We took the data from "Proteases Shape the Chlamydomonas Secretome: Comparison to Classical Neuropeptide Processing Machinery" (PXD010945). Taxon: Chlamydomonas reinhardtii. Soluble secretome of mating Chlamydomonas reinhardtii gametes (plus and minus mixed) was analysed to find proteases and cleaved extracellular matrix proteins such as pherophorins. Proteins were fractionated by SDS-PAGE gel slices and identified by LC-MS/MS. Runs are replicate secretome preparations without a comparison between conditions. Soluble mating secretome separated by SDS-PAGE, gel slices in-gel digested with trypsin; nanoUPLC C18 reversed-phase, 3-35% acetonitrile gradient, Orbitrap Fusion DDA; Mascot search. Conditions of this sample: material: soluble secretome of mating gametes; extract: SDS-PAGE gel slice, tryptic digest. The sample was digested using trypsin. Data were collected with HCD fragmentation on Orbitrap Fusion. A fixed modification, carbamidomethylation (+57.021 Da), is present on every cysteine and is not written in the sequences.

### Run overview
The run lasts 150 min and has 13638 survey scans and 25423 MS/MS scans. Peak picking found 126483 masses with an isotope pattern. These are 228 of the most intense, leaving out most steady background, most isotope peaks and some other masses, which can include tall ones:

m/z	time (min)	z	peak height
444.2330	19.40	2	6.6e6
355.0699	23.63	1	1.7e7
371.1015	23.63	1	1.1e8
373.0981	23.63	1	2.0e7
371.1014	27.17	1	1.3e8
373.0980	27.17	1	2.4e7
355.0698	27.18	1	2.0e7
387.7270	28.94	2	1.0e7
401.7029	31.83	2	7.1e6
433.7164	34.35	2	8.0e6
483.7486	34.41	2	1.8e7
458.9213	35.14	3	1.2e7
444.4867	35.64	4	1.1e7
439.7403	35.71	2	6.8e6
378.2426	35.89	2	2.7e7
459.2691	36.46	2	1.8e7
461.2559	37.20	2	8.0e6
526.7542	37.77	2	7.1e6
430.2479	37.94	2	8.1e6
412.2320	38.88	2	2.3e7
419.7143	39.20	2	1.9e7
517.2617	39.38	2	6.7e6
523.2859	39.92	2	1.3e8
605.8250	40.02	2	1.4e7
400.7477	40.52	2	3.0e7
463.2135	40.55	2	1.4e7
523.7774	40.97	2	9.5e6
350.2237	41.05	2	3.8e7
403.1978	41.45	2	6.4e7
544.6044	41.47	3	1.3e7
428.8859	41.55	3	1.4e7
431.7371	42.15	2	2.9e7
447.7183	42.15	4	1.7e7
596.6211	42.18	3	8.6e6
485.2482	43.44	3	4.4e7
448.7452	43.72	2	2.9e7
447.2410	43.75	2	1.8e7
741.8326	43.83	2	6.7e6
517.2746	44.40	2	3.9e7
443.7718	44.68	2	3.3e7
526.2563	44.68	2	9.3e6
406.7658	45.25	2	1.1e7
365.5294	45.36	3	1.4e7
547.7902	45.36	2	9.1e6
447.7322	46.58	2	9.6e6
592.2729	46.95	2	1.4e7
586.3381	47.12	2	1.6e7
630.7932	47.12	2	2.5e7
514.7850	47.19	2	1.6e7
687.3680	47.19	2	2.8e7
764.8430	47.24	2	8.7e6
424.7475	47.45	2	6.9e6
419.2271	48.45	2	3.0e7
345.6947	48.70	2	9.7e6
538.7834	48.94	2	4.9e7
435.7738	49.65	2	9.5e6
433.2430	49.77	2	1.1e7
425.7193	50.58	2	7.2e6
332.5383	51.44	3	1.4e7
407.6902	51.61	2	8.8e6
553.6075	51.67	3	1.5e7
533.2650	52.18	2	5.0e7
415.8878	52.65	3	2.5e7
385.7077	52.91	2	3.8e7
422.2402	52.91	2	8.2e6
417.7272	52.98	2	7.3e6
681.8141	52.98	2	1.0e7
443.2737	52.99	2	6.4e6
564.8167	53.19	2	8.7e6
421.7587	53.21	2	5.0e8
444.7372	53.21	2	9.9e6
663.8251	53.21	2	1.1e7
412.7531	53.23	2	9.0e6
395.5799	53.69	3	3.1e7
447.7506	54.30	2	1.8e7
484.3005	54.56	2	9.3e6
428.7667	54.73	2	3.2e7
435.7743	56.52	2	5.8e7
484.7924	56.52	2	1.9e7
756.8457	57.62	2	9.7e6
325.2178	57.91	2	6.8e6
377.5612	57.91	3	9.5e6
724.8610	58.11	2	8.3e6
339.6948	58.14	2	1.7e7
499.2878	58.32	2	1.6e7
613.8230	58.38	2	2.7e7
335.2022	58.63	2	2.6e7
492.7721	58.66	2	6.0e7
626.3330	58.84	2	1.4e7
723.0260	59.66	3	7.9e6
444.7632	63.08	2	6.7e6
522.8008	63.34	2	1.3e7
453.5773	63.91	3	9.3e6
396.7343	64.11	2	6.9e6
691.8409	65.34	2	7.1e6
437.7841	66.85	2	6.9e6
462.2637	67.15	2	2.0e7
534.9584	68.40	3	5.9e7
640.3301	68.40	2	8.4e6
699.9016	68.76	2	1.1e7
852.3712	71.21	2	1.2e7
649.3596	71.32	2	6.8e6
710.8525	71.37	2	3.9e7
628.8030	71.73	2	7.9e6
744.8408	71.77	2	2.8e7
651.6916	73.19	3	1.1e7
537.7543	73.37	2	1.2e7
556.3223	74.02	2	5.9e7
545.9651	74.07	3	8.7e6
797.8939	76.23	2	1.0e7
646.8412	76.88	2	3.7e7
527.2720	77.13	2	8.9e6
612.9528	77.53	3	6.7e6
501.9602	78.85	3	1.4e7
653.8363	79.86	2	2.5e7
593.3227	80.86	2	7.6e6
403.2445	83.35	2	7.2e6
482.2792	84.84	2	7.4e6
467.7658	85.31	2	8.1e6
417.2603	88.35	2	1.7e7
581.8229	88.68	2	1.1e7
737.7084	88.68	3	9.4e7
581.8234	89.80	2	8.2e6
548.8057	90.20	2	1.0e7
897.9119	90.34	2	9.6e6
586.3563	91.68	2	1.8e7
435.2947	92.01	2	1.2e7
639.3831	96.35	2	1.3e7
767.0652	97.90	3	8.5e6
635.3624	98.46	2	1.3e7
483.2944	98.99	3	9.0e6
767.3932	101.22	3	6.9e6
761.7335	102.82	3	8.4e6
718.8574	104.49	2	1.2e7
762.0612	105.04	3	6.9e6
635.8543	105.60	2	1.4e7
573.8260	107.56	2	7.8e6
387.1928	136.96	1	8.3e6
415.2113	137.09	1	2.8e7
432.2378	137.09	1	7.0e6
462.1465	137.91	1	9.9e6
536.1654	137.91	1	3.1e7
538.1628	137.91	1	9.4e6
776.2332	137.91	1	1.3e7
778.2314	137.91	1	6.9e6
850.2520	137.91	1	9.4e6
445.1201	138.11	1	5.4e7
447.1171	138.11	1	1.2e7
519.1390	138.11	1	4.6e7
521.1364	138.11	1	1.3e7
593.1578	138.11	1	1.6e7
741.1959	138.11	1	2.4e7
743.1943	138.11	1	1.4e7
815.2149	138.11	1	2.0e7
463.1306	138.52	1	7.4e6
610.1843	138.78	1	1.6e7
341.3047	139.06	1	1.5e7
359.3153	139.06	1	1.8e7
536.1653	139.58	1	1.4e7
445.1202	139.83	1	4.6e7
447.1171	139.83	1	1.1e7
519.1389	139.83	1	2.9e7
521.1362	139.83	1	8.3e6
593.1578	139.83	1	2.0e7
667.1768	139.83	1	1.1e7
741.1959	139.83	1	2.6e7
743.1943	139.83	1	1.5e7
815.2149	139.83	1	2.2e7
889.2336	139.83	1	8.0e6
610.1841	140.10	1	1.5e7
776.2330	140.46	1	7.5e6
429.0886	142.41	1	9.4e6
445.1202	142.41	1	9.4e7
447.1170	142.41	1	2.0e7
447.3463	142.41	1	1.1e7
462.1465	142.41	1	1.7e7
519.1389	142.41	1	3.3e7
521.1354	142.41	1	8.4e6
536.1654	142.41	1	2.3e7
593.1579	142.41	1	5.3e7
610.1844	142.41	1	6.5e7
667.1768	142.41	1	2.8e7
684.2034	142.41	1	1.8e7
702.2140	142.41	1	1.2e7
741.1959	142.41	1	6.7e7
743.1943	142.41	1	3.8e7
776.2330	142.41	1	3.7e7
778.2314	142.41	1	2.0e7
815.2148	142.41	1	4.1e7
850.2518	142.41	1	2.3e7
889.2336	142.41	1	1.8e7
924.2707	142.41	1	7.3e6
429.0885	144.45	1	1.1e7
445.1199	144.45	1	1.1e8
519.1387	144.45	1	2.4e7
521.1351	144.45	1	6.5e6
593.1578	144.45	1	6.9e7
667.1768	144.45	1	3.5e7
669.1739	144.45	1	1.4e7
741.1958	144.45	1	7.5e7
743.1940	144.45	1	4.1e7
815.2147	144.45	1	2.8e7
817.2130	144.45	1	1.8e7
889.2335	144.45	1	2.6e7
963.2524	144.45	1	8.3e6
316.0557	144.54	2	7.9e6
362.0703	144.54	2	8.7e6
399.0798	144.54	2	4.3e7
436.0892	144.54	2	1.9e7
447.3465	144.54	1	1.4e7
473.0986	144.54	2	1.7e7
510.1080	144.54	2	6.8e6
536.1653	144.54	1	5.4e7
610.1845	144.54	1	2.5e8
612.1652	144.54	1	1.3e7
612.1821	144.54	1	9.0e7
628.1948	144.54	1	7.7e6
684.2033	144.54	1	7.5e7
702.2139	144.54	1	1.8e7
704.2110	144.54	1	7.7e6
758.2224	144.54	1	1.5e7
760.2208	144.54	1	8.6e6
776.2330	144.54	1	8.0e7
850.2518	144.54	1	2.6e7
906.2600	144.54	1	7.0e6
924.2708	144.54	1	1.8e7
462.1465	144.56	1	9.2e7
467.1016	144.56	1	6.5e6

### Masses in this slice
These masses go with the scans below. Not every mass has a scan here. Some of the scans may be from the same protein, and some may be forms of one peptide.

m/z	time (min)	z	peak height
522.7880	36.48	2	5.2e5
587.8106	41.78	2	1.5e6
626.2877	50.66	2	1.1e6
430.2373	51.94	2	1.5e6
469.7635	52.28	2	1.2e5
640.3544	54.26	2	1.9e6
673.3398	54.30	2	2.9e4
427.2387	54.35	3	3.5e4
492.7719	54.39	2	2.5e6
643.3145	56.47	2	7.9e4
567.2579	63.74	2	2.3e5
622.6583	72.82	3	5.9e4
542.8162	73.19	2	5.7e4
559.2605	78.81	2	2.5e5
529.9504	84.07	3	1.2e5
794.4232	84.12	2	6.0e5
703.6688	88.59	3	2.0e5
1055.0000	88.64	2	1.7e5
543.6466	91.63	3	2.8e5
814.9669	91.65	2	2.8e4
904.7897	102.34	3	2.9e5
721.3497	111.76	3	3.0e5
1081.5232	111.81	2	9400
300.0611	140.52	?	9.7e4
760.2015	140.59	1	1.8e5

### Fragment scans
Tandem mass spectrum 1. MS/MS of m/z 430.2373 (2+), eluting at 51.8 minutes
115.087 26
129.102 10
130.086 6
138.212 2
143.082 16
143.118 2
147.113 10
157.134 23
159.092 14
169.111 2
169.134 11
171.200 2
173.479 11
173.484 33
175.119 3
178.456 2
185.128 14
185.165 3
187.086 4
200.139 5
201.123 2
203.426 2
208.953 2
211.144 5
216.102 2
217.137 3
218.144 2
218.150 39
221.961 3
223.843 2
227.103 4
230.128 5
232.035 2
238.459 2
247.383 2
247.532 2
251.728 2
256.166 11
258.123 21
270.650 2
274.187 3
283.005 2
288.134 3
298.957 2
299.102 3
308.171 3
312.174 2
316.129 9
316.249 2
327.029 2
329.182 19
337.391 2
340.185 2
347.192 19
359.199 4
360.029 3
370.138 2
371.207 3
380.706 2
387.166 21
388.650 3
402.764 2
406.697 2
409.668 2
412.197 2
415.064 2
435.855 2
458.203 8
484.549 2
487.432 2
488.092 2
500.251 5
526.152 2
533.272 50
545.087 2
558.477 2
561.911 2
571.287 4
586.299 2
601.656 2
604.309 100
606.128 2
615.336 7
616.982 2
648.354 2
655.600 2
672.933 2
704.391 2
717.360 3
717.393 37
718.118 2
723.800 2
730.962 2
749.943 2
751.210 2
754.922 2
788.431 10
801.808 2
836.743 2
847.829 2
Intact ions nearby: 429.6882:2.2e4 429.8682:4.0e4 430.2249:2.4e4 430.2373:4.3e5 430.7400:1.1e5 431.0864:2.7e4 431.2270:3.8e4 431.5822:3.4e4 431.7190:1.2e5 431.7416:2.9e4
Matches: {"AAIAWEAK": 0.99}
Fragment assignments:
| m/z | ion |
|---|---|
| 115.09 | a2 |
| 129.10 | y1-H2O |
| 130.09 | y1-NH3 |
| 143.08 | b2 |
| 147.11 | y1 |
| 157.13 | AI-CO internal |
| 159.09 | W immonium |
| 185.13 | AI internal |
| 200.14 | y2-H2O |
| 201.12 | y2-NH3 |
| 218.15 | y2 |
| 230.13 | AW-CO internal |
| 256.17 | b3 |
| 258.12 | AW internal |
| 288.13 | WE-CO internal |
| 316.13 | WE internal |
| 329.18 | y3-H2O |
| 347.19 | y3 |
| 359.20 | y6^2+ |
| 371.21 | IAW internal |
| 387.17 | AWE internal |
| 458.20 | AWEA internal |
| 500.25 | IAWE internal |
| 533.27 | y4 |
| 586.30 | y5-H2O |
| 604.31 | y5 |
| 717.39 | y6 |
| 788.43 | y7 |

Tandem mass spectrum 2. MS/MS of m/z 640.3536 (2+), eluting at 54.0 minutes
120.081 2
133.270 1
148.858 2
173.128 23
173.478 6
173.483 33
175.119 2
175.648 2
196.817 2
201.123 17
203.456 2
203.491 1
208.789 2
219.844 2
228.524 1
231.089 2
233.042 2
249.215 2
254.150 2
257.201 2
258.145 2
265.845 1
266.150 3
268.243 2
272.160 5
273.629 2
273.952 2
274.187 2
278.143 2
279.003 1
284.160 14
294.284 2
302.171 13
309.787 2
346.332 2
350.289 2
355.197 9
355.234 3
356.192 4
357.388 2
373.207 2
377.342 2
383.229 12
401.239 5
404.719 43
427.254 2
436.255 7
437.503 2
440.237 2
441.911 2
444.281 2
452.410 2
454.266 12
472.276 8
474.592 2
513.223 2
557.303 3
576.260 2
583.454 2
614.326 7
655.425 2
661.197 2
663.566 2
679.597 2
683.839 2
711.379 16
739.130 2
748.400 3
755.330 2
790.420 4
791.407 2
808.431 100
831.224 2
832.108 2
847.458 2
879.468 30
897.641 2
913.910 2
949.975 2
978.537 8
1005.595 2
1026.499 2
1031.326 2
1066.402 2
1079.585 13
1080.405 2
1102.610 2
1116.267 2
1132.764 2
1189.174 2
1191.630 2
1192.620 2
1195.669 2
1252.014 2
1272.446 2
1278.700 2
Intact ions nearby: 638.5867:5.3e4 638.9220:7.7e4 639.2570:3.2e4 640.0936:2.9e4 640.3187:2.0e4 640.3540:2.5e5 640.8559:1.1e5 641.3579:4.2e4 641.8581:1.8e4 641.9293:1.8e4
Matches: {"TVTVAPPGPGEVR": 0.99}
Fragment assignments:
| m/z | ion |
|---|---|
| 173.13 | a2 |
| 175.12 | y1 |
| 201.12 | b2 |
| 254.15 | TVA-H2O internal |
| 266.15 | APP internal |
| 272.16 | TVA internal |
| 274.19 | y2 |
| 284.16 | b3-H2O |
| 302.17 | b3 |
| 356.19 | y7^2+ |
| 383.23 | b4-H2O |
| 401.24 | b4 |
| 404.72 | y8^2+ |
| 440.24 | y9^2+ |
| 444.28 | a5 |
| 454.27 | b5-H2O |
| 472.28 | b5 |
| 557.30 | y5 |
| 614.33 | y6 |
| 711.38 | y7 |
| 790.42 | y8-H2O |
| 791.41 | y8-NH3 |
| 808.43 | y8 |
| 879.47 | y9 |
| 978.54 | y10 |
| 1079.59 | y11 |

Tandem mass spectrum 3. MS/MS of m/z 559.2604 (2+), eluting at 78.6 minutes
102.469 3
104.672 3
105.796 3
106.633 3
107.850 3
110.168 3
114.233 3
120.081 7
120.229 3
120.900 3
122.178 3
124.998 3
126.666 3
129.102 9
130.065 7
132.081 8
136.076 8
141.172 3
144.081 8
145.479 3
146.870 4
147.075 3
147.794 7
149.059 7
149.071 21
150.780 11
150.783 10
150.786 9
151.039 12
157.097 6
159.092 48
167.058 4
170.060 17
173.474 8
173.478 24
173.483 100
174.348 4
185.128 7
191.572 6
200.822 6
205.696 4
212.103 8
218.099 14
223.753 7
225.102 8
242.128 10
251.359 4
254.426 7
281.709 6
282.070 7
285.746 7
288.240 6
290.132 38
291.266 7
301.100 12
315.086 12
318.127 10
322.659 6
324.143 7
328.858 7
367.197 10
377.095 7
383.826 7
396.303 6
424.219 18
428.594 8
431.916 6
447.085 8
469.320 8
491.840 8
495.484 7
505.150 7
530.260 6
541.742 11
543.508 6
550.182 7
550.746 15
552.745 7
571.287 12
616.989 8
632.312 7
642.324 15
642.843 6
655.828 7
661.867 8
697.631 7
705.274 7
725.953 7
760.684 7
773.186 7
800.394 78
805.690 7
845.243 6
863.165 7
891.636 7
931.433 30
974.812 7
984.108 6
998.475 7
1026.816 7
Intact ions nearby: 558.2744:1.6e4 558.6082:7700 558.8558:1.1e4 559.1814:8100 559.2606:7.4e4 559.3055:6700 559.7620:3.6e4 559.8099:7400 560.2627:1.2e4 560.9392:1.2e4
Matches: {"WMGTAFGGYK": 0.99}
Fragment assignments:
| m/z | ion |
|---|---|
| 120.08 | F immonium |
| 129.10 | y1-H2O |
| 136.08 | Y immonium |
| 159.09 | W immonium |
| 290.13 | a2 |
| 318.13 | b2 |
| 367.20 | y3 |
| 424.22 | y4 |
| 550.75 | precursor-NH3^2+ |
| 571.29 | y5 |
| 642.32 | y6 |
| 800.39 | y8 |
| 931.43 | y9 |

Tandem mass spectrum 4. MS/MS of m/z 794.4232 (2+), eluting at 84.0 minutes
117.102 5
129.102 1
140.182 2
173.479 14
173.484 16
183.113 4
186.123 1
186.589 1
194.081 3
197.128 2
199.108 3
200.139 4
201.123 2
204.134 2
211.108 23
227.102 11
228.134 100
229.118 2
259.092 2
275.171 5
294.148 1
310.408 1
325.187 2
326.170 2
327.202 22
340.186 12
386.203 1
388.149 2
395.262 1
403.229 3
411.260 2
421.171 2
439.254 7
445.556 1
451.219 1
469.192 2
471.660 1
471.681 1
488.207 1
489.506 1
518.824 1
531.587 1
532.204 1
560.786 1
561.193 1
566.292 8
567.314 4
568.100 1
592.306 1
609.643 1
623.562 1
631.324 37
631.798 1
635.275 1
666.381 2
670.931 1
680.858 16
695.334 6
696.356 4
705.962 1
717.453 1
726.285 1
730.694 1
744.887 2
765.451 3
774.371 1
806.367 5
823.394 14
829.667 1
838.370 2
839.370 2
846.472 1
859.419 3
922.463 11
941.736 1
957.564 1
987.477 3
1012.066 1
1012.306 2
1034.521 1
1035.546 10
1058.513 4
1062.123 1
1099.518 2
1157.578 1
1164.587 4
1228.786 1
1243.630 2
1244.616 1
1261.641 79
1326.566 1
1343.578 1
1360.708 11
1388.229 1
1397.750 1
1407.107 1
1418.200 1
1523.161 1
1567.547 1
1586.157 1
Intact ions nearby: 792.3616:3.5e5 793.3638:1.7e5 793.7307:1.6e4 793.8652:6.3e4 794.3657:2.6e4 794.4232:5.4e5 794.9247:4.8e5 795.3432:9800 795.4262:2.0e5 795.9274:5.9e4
Matches: {"VQVPELVQEYQAGK": 0.99}
Fragment assignments:
| m/z | ion |
|---|---|
| 129.10 | y1-H2O |
| 186.12 | y2-H2O |
| 197.13 | VP internal |
| 199.11 | PE-CO internal |
| 200.14 | a2 |
| 204.13 | y2 |
| 211.11 | b2-NH3 |
| 227.10 | PE internal |
| 228.13 | b2 |
| 275.17 | y3 |
| 325.19 | QVP internal |
| 326.17 | VPE internal |
| 327.20 | b3 |
| 340.19 | PEL internal |
| 386.20 | y4-NH3 |
| 403.23 | y4 |
| 421.17 | QEY internal |
| 439.25 | VPEL internal |
| 566.29 | y5 |
| 567.31 | PELVQ internal |
| 631.32 | y11^2+ |
| 666.38 | b6 |
| 680.86 | y12^2+ |
| 695.33 | y6 |
| 696.36 | PELVQE internal |
| 744.89 | y13^2+ |
| 765.45 | b7 |
| 806.37 | y7-NH3 |
| 823.39 | y7 |
| 922.46 | y8 |
| 1035.55 | y9 |
| 1164.59 | y10 |
| 1243.63 | y11-H2O |
| 1244.62 | y11-NH3 |
| 1261.64 | y11 |
| 1360.71 | y12 |

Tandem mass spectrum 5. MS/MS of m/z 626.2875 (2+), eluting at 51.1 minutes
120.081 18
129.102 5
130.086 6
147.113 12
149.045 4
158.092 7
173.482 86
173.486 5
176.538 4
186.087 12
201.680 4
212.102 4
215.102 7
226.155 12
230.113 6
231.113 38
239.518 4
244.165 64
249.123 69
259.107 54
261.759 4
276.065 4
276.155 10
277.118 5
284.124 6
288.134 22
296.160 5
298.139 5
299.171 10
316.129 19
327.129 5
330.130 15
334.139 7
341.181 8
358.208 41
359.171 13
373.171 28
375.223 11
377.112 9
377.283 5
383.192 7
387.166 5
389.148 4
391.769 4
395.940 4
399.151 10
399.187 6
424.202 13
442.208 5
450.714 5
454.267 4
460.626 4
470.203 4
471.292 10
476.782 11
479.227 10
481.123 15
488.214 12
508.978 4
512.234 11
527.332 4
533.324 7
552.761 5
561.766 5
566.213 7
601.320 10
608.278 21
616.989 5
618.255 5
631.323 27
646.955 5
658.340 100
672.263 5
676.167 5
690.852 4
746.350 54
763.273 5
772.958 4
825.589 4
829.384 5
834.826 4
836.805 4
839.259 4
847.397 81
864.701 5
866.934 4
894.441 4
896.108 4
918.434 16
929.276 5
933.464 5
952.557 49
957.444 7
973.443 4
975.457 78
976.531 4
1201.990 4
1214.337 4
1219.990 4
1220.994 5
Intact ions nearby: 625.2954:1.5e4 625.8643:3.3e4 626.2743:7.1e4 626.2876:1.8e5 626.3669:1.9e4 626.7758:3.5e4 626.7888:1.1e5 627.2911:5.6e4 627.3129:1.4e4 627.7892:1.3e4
Matches: {"EFGATDCINPK": 0.99}
Fragment assignments:
| m/z | ion |
|---|---|
| 120.08 | F immonium |
| 129.10 | y1-H2O |
| 130.09 | y1-NH3 |
| 147.11 | y1 |
| 212.10 | NP internal |
| 226.16 | y2-H2O |
| 230.11 | GAT internal |
| 244.17 | y2 |
| 249.12 | a2 |
| 259.11 | b2-H2O |
| 276.07 | DC internal |
| 277.12 | b2 |
| 316.13 | b3-H2O |
| 334.14 | b3 |
| 341.18 | y3-NH3 |
| 358.21 | y3 |
| 377.11 | TDC internal |
| 387.17 | b4-H2O |
| 389.15 | DCI internal |
| 424.20 | y7^2+ |
| 450.71 | y8-H2O^2+ |
| 454.27 | y4-NH3 |
| 471.29 | y4 |
| 479.23 | y9-H2O^2+ |
| 488.21 | b5-H2O |
| 552.76 | y10-H2O^2+ |
| 561.77 | y10^2+ |
| 631.32 | y5 |
| 746.35 | y6 |
| 763.27 | b7-H2O |
| 829.38 | y7-H2O |
| 847.40 | y7 |
| 918.43 | y8 |
| 957.44 | y9-H2O |
| 975.46 | y9 |

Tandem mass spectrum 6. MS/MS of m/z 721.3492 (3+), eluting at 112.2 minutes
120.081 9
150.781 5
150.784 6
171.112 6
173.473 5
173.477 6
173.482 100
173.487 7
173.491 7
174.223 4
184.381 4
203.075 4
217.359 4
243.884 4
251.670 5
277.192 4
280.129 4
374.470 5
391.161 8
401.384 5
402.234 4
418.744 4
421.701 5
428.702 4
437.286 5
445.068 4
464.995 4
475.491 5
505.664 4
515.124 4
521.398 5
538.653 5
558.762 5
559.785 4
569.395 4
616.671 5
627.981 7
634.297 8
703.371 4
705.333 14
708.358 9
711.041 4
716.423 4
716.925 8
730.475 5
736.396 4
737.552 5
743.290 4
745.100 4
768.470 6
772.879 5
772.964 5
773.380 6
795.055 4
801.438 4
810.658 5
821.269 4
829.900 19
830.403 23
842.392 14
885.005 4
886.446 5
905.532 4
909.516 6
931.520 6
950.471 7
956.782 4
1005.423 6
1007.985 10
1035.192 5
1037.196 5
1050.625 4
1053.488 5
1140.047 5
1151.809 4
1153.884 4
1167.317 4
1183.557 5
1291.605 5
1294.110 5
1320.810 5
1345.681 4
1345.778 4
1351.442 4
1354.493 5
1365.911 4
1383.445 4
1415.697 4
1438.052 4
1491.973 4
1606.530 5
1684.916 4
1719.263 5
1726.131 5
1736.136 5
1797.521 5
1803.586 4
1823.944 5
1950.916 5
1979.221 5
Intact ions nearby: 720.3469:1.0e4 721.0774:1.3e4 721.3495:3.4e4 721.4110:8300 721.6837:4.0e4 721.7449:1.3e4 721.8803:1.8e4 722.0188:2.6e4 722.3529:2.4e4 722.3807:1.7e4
Matches: {"FDQINEAFELLHAGECLR": 0.99}
Fragment assignments:
| m/z | ion |
|---|---|
| 120.08 | F immonium |
| 391.16 | b3 |
| 421.70 | y7^2+ |
| 634.30 | y5 |
| 705.33 | y6 |
| 708.36 | y12^2+ |
| 772.88 | y13^2+ |
| 773.38 | y13^2+ M+1 |
| 829.90 | y14^2+ |
| 830.40 | y14^2+ M+1 |
| 842.39 | y7 |
| 886.45 | y15^2+ |
| 950.47 | y16^2+ |
| 1007.99 | y17^2+ |
| 1415.70 | y12 |

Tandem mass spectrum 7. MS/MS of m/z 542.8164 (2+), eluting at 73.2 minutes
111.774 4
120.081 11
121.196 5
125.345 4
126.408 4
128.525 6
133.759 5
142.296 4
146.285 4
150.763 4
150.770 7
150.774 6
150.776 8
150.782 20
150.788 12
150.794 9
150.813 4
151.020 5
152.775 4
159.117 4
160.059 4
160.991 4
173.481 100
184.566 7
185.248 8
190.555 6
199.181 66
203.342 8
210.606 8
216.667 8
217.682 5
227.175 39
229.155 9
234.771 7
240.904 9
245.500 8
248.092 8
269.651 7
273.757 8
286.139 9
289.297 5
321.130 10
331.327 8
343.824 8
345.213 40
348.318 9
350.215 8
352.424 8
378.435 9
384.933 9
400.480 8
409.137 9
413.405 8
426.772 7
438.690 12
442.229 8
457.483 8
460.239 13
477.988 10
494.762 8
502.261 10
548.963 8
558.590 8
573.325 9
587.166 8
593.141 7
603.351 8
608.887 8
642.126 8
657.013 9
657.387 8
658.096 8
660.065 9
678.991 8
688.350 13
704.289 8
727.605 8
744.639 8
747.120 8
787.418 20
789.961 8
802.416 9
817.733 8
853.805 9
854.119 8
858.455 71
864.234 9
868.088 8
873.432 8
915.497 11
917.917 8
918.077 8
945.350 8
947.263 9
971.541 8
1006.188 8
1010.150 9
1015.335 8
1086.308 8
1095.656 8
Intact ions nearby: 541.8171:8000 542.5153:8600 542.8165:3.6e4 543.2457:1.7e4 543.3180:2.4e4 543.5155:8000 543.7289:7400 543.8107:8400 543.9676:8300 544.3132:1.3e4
Matches: {"IIAVDIDPTK": 0.99}
Fragment assignments:
| m/z | ion |
|---|---|
| 199.18 | a2 |
| 227.18 | b2 |
| 286.14 | AVD internal |
| 345.21 | y3 |
| 442.23 | y4-H2O |
| 460.24 | y4 |
| 573.33 | y5 |
| 688.35 | y6 |
| 787.42 | y7 |
| 858.46 | y8 |
| 971.54 | y9 |

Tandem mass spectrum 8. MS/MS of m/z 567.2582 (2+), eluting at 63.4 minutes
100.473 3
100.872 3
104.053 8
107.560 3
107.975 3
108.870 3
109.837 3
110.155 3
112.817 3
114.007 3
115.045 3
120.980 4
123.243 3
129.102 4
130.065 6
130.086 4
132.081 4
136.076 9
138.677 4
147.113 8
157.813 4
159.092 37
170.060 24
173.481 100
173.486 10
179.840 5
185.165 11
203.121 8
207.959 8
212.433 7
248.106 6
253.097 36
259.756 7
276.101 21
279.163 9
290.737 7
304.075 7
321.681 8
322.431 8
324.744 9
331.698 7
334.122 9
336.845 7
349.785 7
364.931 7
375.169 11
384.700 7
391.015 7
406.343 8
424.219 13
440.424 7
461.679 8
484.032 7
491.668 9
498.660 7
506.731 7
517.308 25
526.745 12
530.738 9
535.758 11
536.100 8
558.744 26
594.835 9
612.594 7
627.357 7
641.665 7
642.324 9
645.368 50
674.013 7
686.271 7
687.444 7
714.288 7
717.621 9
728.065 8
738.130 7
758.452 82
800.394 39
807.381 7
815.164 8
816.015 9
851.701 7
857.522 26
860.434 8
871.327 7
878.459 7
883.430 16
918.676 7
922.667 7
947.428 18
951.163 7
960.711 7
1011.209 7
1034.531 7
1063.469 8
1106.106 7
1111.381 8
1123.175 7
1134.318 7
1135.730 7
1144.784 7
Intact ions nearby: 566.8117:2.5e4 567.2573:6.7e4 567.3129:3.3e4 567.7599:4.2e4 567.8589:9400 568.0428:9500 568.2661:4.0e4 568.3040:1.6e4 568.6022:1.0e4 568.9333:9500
Against scan 3, this peptide measures about 16.00 Da heavier. Recurring here: scan 3's y4, y6 and y8. Moved by the same mass: scan 3's b2 to 334.12, y9 to 947.43.
Matches: {"WM(ox)GTAFGGYK": 0.99}
Fragment assignments:
| m/z | ion |
|---|---|
| 104.05 | M immonium |
| 129.10 | y1-H2O |
| 130.09 | y1-NH3 |
| 136.08 | Y immonium |
| 147.11 | y1 |
| 159.09 | W immonium |
| 334.12 | b2 |
| 424.22 | y4 |
| 558.74 | precursor-NH3^2+ |
| 642.32 | y6 |
| 800.39 | y8 |
| 883.43 | y9-CH4SO |
| 947.43 | y9 |
Probable second peptide in the scan: SGMVIQTLQR, charge 2, m/z 566.81; its peaks: b3 276.10, b4 375.17, y4 517.31, y5 645.37, y6 758.45, y7 857.52

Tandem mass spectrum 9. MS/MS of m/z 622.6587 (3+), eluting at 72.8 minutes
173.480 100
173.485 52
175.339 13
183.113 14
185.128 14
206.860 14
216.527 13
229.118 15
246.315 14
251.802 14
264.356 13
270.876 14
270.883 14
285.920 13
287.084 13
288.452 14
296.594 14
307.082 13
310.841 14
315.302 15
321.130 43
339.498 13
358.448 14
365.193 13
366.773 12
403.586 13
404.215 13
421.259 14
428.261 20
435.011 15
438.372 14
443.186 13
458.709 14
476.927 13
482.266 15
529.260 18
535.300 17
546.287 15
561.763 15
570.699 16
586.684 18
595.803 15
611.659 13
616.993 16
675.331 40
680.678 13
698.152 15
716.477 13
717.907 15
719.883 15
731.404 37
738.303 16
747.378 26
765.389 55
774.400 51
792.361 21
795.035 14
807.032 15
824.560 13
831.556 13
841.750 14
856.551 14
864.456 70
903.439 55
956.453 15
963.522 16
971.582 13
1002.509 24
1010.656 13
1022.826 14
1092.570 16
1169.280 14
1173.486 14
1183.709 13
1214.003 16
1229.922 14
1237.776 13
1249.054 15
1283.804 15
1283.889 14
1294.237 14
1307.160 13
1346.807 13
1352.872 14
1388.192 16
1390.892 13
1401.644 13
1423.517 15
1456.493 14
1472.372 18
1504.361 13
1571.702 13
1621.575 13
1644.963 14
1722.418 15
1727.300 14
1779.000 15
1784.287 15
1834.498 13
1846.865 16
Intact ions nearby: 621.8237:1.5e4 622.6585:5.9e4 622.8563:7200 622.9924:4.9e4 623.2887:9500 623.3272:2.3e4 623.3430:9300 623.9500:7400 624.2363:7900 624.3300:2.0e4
Matches: {"AVGHAVTEVVEVEQAAEK": 0.90}
Fragment assignments:
| m/z | ion |
|---|---|
| 365.19 | b4 |
| 482.27 | b10^2+ |
| 529.26 | y5-NH3 |
| 535.30 | b6 |
| 546.29 | y5 |
| 675.33 | y6 |
| 747.38 | b8-H2O |
| 765.39 | b8 |
| 774.40 | y7 |
| 864.46 | b9 |
| 903.44 | y8 |
| 963.52 | b10 |
| 1002.51 | y9 |
| 1092.57 | b11 |

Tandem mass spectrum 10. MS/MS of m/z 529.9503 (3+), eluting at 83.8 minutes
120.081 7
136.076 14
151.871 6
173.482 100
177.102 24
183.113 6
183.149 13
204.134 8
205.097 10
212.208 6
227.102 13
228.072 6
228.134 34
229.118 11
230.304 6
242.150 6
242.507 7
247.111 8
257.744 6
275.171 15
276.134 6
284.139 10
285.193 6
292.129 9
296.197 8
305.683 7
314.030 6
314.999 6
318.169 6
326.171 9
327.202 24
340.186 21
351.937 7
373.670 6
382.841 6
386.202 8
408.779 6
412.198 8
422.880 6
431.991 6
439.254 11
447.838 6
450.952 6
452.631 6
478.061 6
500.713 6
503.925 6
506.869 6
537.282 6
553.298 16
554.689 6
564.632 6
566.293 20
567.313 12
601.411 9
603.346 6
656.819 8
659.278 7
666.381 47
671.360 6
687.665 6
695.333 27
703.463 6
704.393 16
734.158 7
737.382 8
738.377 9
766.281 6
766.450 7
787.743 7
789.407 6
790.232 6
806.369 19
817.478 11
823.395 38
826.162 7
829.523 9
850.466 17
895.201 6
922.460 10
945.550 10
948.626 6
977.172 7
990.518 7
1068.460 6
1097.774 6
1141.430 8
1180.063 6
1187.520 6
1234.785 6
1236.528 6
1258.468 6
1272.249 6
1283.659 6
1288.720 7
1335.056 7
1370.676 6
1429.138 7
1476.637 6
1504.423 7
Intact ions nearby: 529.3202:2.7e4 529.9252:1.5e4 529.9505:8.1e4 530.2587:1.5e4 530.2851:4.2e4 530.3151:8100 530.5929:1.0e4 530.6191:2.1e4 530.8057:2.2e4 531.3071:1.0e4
The same neutral mass as scan 4, at another charge and at about the same time. The peaks in common include that scan's b3, b6, y2, y3, y5, y6, y7 and y8.
Matches: {"VQVPELVQEYQAGK": 0.99}
Fragment assignments:
| m/z | ion |
|---|---|
| 136.08 | Y immonium |
| 204.13 | y2 |
| 228.13 | b2 |
| 275.17 | y3 |
| 326.17 | VPE internal |
| 327.20 | b3 |
| 340.19 | PEL internal |
| 386.20 | y4-NH3 |
| 412.20 | y7^2+ |
| 439.25 | VPEL internal |
| 553.30 | b5 |
| 566.29 | y5 |
| 567.31 | PELVQ internal |
| 666.38 | b6 |
| 695.33 | y6 |
| 806.37 | y7-NH3 |
| 823.40 | y7 |
| 922.46 | y8 |

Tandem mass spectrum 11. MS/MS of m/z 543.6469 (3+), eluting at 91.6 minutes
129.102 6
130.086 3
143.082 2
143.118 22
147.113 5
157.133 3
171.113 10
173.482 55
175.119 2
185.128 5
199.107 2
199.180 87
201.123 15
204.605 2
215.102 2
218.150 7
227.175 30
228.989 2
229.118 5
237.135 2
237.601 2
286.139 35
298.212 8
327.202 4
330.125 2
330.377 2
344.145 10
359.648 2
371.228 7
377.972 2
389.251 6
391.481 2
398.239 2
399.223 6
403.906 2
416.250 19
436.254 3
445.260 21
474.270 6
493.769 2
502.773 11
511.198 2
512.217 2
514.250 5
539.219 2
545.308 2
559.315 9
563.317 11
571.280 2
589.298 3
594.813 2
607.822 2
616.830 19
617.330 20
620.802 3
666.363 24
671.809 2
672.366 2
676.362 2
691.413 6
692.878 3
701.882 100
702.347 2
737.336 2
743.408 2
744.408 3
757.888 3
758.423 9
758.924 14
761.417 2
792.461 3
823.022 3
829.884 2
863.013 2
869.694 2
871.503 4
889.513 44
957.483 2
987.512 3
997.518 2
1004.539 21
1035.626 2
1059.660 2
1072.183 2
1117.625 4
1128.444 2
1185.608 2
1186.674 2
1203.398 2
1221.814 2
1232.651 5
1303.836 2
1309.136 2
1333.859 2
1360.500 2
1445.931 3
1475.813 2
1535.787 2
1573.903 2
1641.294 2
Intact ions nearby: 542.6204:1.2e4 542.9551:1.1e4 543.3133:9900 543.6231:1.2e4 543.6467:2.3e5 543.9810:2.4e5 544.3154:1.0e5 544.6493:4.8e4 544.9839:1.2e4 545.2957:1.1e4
Against scan 7, the neutral mass is about 544.30 Da heavier. Shared peaks include scan 7's b2. Shifted by that mass: scan 7's y3 to 889.51 (y8 here), y4 to 1004.54 (y9 here), y5 to 1117.63 (y10 here), y6 to 1232.65 (y11 here).
Matches: {"IIAVDIDPTKFPTAK": 0.99}
Fragment assignments:
| m/z | ion |
|---|---|
| 129.10 | y1-H2O |
| 130.09 | y1-NH3 |
| 143.12 | AV-CO internal |
| 147.11 | y1 |
| 157.13 | IA-CO internal |
| 171.11 | AV internal |
| 185.13 | IA internal |
| 199.11 | PT internal |
| 199.18 | a2 |
| 201.12 | y2-NH3 |
| 215.10 | VD internal |
| 218.15 | y2 |
| 227.18 | b2 |
| 229.12 | DI internal |
| 286.14 | AVD internal |
| 298.21 | b3 |
| 327.20 | PTK internal |
| 344.15 | DID internal |
| 398.24 | y4-H2O |
| 399.22 | y4-NH3 |
| 416.25 | y4 |
| 436.25 | y8-H2O^2+ |
| 445.26 | y8^2+ |
| 474.27 | PTKF internal |
| 493.77 | y9-H2O^2+ |
| 502.77 | y9^2+ |
| 545.31 | y5-H2O |
| 559.32 | y10^2+ |
| 563.32 | y5 |
| 607.82 | y11-H2O^2+ |
| 616.83 | y11^2+ |
| 617.33 | y11^2+ M+1 |
| 666.36 | y12^2+ |
| 672.37 | PTKFPT internal |
| 691.41 | y6 |
| 692.88 | y13-H2O^2+ |
| 701.88 | y13^2+ |
| 758.42 | y14^2+ |
| 758.92 | y14^2+ M+1 |
| 792.46 | y7 |
| 871.50 | y8-H2O |
| 889.51 | y8 |
| 987.51 | y9-NH3 |
| 1004.54 | y9 |
| 1117.63 | y10 |
| 1232.65 | y11 |

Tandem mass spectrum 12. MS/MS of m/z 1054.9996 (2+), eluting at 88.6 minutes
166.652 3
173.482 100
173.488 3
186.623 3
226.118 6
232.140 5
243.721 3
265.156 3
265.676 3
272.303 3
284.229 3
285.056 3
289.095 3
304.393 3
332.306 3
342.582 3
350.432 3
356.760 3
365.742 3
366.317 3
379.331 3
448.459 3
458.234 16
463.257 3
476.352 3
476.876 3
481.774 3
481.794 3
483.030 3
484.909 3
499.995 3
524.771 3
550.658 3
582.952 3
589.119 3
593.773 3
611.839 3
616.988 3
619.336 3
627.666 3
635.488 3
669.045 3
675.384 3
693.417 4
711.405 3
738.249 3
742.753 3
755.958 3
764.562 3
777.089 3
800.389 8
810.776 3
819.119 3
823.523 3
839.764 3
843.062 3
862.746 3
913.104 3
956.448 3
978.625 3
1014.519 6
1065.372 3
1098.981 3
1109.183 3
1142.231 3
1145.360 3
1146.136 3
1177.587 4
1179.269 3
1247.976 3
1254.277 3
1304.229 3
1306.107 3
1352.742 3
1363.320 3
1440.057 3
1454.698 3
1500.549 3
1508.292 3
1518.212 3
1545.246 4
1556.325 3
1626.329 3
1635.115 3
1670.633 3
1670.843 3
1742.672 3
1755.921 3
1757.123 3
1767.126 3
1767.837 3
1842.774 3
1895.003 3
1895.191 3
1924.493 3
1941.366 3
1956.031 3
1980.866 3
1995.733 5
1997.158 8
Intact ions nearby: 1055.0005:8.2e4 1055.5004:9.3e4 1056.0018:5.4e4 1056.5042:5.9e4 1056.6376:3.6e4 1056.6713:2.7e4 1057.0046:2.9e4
Matches: {"ATALCQTDAYTLGGLDPEGR": 0.90}
Fragment assignments:
| m/z | ion |
|---|---|
| 226.12 | b3-H2O |
| 232.14 | y2 |
| 458.23 | y4 |
| 800.39 | y8 |
| 1014.52 | y10 |
| 1177.59 | y11 |

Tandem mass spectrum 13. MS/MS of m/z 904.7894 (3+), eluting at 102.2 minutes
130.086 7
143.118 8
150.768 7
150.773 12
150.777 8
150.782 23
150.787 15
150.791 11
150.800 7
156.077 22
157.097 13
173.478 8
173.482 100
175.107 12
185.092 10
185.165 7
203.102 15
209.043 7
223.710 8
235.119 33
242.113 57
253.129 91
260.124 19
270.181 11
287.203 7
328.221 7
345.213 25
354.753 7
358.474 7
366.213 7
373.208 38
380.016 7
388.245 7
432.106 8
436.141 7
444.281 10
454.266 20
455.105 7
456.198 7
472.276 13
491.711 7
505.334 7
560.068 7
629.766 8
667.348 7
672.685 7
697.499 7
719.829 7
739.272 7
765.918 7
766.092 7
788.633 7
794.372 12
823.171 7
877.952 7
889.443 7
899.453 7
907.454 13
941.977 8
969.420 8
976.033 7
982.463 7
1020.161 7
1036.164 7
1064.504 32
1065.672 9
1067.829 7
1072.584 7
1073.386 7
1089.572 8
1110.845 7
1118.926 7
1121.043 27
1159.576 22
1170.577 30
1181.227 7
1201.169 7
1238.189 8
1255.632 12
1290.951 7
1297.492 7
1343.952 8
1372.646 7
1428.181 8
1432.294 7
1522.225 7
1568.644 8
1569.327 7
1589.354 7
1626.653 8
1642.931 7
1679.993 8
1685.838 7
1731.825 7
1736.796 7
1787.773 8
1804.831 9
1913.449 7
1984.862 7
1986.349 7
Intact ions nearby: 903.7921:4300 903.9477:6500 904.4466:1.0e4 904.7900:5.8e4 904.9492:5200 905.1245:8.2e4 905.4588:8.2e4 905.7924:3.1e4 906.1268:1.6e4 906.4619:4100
Matches: unidentified

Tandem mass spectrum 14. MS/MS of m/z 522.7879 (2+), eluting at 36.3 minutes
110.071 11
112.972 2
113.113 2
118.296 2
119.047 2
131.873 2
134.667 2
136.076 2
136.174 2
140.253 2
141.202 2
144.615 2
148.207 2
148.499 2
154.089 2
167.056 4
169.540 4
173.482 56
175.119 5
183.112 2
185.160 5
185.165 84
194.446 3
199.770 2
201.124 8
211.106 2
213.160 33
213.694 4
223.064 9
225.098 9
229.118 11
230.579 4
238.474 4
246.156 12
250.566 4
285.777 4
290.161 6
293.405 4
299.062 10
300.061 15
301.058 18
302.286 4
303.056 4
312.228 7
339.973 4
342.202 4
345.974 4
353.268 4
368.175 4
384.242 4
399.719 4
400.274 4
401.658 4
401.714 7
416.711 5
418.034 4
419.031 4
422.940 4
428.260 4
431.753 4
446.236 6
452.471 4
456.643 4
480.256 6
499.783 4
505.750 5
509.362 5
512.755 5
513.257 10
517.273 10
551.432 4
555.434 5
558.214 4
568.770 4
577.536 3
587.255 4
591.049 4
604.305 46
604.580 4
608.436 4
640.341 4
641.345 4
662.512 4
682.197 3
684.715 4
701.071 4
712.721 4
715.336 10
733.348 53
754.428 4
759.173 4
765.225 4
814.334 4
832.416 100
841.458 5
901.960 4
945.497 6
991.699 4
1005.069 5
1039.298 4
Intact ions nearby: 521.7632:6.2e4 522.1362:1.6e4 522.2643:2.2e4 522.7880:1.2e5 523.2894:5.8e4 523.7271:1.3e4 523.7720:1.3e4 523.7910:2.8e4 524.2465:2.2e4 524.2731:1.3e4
Matches: {"VIVESAAEAR": 0.90}
Fragment assignments:
| m/z | ion |
|---|---|
| 175.12 | y1 |
| 185.17 | a2 |
| 201.12 | VE-CO internal |
| 211.11 | VE-H2O internal |
| 213.16 | b2 |
| 229.12 | VE internal |
| 246.16 | y2 |
| 312.23 | b3 |
| 342.20 | IVE internal |
| 416.71 | y8^2+ |
| 446.24 | y4 |
| 517.27 | y5 |
| 604.31 | y6 |
| 715.34 | y7-H2O |
| 733.35 | y7 |
| 832.42 | y8 |
| 945.50 | y9 |

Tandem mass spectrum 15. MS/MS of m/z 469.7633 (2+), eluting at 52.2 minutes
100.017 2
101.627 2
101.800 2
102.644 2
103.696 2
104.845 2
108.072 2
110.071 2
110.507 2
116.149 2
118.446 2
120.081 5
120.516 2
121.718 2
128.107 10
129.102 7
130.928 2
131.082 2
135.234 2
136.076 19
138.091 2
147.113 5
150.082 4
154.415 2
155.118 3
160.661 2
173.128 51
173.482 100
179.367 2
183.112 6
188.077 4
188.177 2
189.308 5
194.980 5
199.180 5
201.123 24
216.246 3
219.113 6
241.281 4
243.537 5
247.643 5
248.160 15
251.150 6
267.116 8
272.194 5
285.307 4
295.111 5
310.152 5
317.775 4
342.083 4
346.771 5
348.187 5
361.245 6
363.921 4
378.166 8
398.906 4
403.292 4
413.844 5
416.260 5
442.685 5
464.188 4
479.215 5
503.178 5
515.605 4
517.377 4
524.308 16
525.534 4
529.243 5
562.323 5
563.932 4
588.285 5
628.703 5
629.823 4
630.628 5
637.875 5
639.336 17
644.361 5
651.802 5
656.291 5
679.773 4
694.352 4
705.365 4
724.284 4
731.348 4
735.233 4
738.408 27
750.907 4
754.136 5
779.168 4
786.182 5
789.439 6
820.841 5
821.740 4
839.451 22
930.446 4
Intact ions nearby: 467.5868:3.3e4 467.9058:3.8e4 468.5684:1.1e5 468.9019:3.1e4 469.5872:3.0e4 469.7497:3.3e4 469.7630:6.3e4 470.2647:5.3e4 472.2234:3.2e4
Matches: {"VTVDYITK": 0.99}
Fragment assignments:
| m/z | ion |
|---|---|
| 129.10 | y1-H2O |
| 136.08 | Y immonium |
| 147.11 | y1 |
| 173.13 | a2 |
| 183.11 | b2-H2O |
| 201.12 | b2 |
| 248.16 | y2 |
| 272.19 | a3 |
| 361.25 | y3 |
| 378.17 | VDY internal |
| 479.22 | TVDY internal |
| 524.31 | y4 |
| 639.34 | y5 |
| 738.41 | y6 |
| 839.45 | y7 |

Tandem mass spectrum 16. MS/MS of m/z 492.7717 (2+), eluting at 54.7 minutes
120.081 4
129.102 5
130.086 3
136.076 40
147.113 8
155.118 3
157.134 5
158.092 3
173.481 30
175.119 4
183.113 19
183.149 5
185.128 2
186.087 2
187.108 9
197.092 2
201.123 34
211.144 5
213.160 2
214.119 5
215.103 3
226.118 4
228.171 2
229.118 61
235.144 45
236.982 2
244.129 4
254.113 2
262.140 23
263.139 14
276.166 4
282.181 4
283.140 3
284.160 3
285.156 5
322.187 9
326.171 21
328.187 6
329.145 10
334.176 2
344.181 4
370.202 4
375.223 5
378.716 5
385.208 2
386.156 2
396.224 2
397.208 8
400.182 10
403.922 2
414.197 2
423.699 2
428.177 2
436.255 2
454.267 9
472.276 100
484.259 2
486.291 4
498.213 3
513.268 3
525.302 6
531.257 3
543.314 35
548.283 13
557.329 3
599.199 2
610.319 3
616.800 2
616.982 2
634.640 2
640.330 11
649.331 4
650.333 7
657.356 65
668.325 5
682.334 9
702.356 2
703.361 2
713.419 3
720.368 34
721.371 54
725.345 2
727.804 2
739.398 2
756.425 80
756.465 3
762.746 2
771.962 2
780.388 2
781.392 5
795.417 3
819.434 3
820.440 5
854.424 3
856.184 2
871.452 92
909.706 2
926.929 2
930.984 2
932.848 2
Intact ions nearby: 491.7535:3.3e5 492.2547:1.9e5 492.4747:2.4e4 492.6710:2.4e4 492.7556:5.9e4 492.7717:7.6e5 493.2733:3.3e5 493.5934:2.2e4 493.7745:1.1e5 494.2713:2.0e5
Matches: {"IDVNAPLDK": 0.99}
Fragment assignments:
| m/z | ion |
|---|---|
| 129.10 | y1-H2O |
| 130.09 | y1-NH3 |
| 147.11 | y1 |
| 158.09 | NA-CO internal |
| 183.15 | PL-CO internal |
| 186.09 | NA internal |
| 187.11 | DV-CO internal |
| 201.12 | a2 |
| 211.14 | PL internal |
| 214.12 | VN internal |
| 215.10 | DV internal |
| 229.12 | b2 |
| 244.13 | y2-H2O |
| 262.14 | y2 |
| 282.18 | APL internal |
| 283.14 | NAP internal |
| 285.16 | VNA internal |
| 326.17 | PLD internal |
| 328.19 | b3 |
| 329.15 | DVN internal |
| 370.20 | y7-NH3^2+ |
| 375.22 | y3 |
| 378.72 | y7^2+ |
| 396.22 | NAPL internal |
| 397.21 | APLD internal |
| 400.18 | DVNA internal |
| 454.27 | y4-H2O |
| 472.28 | y4 |
| 484.26 | precursor-NH3^2+ |
| 513.27 | b5 |
| 525.30 | y5-H2O |
| 543.31 | y5 |
| 610.32 | b6 |
| 640.33 | y6-NH3 |
| 657.36 | y6 |
| 739.40 | y7-NH3 |
| 756.43 | y7 |
| 854.42 | y8-NH3 |
| 871.45 | y8 |
Probable second peptide in the scan: YVATPEFR, charge 2, m/z 491.75; its peaks: y1 175.12, b2 263.14, y2 322.19, b3 334.18, y4 548.28, y5 649.33, y6 720.37, y7 819.43

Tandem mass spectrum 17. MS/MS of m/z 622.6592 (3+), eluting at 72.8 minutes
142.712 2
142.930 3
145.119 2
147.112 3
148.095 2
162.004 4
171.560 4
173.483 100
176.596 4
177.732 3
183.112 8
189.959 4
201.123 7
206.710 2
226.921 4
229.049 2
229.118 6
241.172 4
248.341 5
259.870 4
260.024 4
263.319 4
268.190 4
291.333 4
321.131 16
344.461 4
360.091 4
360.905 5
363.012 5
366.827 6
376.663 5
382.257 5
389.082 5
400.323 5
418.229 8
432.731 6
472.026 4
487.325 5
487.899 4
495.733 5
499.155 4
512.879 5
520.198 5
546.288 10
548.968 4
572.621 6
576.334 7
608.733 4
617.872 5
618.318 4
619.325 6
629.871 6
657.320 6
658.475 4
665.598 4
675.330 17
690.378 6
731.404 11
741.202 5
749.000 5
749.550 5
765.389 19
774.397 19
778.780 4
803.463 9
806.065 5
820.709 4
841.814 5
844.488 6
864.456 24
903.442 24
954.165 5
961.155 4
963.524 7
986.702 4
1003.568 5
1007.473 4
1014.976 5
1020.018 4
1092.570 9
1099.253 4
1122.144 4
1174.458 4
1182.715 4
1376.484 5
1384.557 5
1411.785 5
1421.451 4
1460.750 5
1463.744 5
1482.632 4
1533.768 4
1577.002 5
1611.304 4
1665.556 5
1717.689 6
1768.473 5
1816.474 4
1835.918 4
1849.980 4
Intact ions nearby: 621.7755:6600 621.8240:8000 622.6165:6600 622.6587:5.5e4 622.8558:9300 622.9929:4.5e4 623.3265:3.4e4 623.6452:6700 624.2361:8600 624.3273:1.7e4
The same precursor as scan 9 and at about the same time. The peaks in common include that scan's b8, b9, b10, b11, y5, y6, y7 and y8.
Matches: {"AVGHAVTEVVEVEQAAEK": 0.90}
Fragment assignments:
| m/z | ion |
|---|---|
| 147.11 | y1 |
| 418.23 | y4 |
| 432.73 | b9^2+ |
| 546.29 | y5 |
| 657.32 | y6-H2O |
| 675.33 | y6 |
| 765.39 | b8 |
| 774.40 | y7 |
| 864.46 | b9 |
| 903.44 | y8 |
| 963.52 | b10 |
| 1092.57 | b11 |

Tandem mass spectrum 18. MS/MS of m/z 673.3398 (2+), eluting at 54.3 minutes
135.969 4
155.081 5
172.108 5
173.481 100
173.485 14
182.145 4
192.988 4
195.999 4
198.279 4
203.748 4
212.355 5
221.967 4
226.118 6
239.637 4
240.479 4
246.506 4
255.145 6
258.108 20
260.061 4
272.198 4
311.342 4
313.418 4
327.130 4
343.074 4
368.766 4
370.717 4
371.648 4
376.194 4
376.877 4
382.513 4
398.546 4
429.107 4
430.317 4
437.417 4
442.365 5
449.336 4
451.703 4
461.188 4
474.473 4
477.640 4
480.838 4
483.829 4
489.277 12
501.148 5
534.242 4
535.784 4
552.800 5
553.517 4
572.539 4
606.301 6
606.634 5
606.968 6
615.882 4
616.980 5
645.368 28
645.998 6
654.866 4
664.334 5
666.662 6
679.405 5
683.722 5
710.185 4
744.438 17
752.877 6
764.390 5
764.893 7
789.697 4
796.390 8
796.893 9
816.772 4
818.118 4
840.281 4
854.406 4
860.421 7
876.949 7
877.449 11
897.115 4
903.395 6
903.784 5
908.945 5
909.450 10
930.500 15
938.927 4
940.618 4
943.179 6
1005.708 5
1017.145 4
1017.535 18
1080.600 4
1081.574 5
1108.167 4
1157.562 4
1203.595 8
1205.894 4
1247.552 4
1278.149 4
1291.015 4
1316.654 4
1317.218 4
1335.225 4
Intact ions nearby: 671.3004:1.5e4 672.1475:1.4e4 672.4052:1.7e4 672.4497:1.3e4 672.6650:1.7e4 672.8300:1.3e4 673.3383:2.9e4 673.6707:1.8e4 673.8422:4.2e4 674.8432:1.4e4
Matches: {"AADASGEVGVLSGGR": 0.99}
Fragment assignments:
| m/z | ion |
|---|---|
| 258.11 | b3 |
| 376.19 | y4 |
| 489.28 | y5 |
| 535.78 | y12-H2O^2+ |
| 645.37 | y7 |
| 664.33 | precursor-H2O^2+ |
| 744.44 | y8 |
| 930.50 | y10 |
| 1017.54 | y11 |
| 1203.60 | y13 |

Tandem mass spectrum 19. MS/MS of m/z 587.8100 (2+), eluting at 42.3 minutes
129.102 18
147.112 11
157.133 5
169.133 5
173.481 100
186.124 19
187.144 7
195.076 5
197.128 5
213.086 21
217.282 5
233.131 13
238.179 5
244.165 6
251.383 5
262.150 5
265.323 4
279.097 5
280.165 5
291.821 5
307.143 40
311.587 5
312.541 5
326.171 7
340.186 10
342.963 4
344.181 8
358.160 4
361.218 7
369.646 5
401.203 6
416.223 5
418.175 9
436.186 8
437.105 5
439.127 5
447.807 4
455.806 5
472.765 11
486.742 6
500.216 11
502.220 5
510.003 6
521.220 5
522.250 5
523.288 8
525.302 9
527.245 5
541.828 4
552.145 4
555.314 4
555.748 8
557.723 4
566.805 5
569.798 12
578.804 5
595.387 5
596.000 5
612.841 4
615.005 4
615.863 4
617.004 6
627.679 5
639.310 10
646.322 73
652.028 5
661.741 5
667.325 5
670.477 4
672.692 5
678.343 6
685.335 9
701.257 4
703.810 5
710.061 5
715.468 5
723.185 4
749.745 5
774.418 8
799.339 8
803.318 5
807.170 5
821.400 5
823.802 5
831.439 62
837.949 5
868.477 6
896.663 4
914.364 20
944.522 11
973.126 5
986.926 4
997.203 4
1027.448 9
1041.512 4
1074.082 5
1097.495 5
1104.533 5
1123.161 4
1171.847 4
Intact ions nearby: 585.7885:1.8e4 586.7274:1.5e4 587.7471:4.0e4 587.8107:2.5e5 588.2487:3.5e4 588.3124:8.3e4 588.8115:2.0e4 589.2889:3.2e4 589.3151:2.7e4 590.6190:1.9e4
Matches: {"(ac)-STIGKPIECK": 0.99}
Fragment assignments:
| m/z | ion |
|---|---|
| 129.10 | y1-H2O |
| 147.11 | y1 |
| 213.09 | b2-H2O |
| 307.14 | y2 |
| 326.17 | b3-H2O |
| 340.19 | PIE internal |
| 344.18 | b3 |
| 361.22 | b7-H2O^2+ |
| 401.20 | b4 |
| 416.22 | y7^2+ |
| 418.18 | y3-H2O |
| 436.19 | y3 |
| 472.77 | y8^2+ |
| 500.22 | PIEC internal |
| 523.29 | y9^2+ |
| 578.80 | precursor-H2O^2+ |
| 646.32 | y5 |
| 774.42 | y6 |
| 831.44 | y7 |
| 868.48 | b8 |
| 944.52 | y8 |

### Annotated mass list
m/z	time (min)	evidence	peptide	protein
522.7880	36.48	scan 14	VIVESAAEAR	Uncharacterized protein (A0A2K3CY49)
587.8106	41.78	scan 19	(ac)-STIGKPIECK	S-(hydroxymethyl)glutathione dehydrogenase (A0A2K3D6Q9)
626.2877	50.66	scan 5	EFGATDCINPK	S-(hydroxymethyl)glutathione dehydrogenase (A0A2K3D6Q9)
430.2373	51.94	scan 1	AAIAWEAK	S-(hydroxymethyl)glutathione dehydrogenase (A0A2K3D6Q9)
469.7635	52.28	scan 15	VTVDYITK	Proteasome subunit alpha type (A8HQI6)
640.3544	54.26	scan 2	TVTVAPPGPGEVR	S-(hydroxymethyl)glutathione dehydrogenase (A0A2K3D6Q9)
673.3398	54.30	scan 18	AADASGEVGVLSGGR	Uncharacterized protein (A0A2K3E3Z3)
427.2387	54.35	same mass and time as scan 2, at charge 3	TVTVAPPGPGEVR	S-(hydroxymethyl)glutathione dehydrogenase (A0A2K3D6Q9)
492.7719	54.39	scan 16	IDVNAPLDK	S-(hydroxymethyl)glutathione dehydrogenase (A0A2K3D6Q9)
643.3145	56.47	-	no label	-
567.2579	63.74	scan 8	WM(ox)GTAFGGYK	S-(hydroxymethyl)glutathione dehydrogenase (A0A2K3D6Q9)
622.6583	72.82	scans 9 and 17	AVGHAVTEVVEVEQAAEK	Uncharacterized protein (A0A2K3E3Z3)
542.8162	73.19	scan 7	IIAVDIDPTK	S-(hydroxymethyl)glutathione dehydrogenase (A0A2K3D6Q9) (or a close relative)
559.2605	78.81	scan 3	WMGTAFGGYK	S-(hydroxymethyl)glutathione dehydrogenase (A0A2K3D6Q9)
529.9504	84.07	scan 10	VQVPELVQEYQAGK	S-(hydroxymethyl)glutathione dehydrogenase (A0A2K3D6Q9)
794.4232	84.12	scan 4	VQVPELVQEYQAGK	S-(hydroxymethyl)glutathione dehydrogenase (A0A2K3D6Q9)
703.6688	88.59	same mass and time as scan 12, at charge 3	ATALCQTDAYTLGGLDPEGR	a variant or close relative of S-(hydroxymethyl)glutathione dehydrogenase (A0A2K3D6Q9)
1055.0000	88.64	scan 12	ATALCQTDAYTLGGLDPEGR	a variant or close relative of S-(hydroxymethyl)glutathione dehydrogenase (A0A2K3D6Q9)
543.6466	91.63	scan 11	IIAVDIDPTKFPTAK	a variant or close relative of S-(hydroxymethyl)glutathione dehydrogenase (A0A2K3D6Q9)
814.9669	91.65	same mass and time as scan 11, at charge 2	IIAVDIDPTKFPTAK	a variant or close relative of S-(hydroxymethyl)glutathione dehydrogenase (A0A2K3D6Q9)
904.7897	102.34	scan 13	no label	-
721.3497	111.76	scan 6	FDQINEAFELLHAGECLR	S-(hydroxymethyl)glutathione dehydrogenase (A0A2K3D6Q9)
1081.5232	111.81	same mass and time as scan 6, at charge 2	FDQINEAFELLHAGECLR	S-(hydroxymethyl)glutathione dehydrogenase (A0A2K3D6Q9)
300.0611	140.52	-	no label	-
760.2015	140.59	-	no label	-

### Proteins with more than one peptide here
- Scans 1, 2, 3, 4, 5, 6, 7, 8, 10, 11, 12, 16 and 19: 11 peptides of S-(hydroxymethyl)glutathione dehydrogenase (CHLRE_12g543350v5, A0A2K3D6Q9) or of its close relatives.
- Scans 9, 17 and 18: 2 peptides of Uncharacterized protein (CHLRE_02g143650v5, A0A2K3E3Z3). These scans cover residues 391-405 and 536-553 of its 656 residues.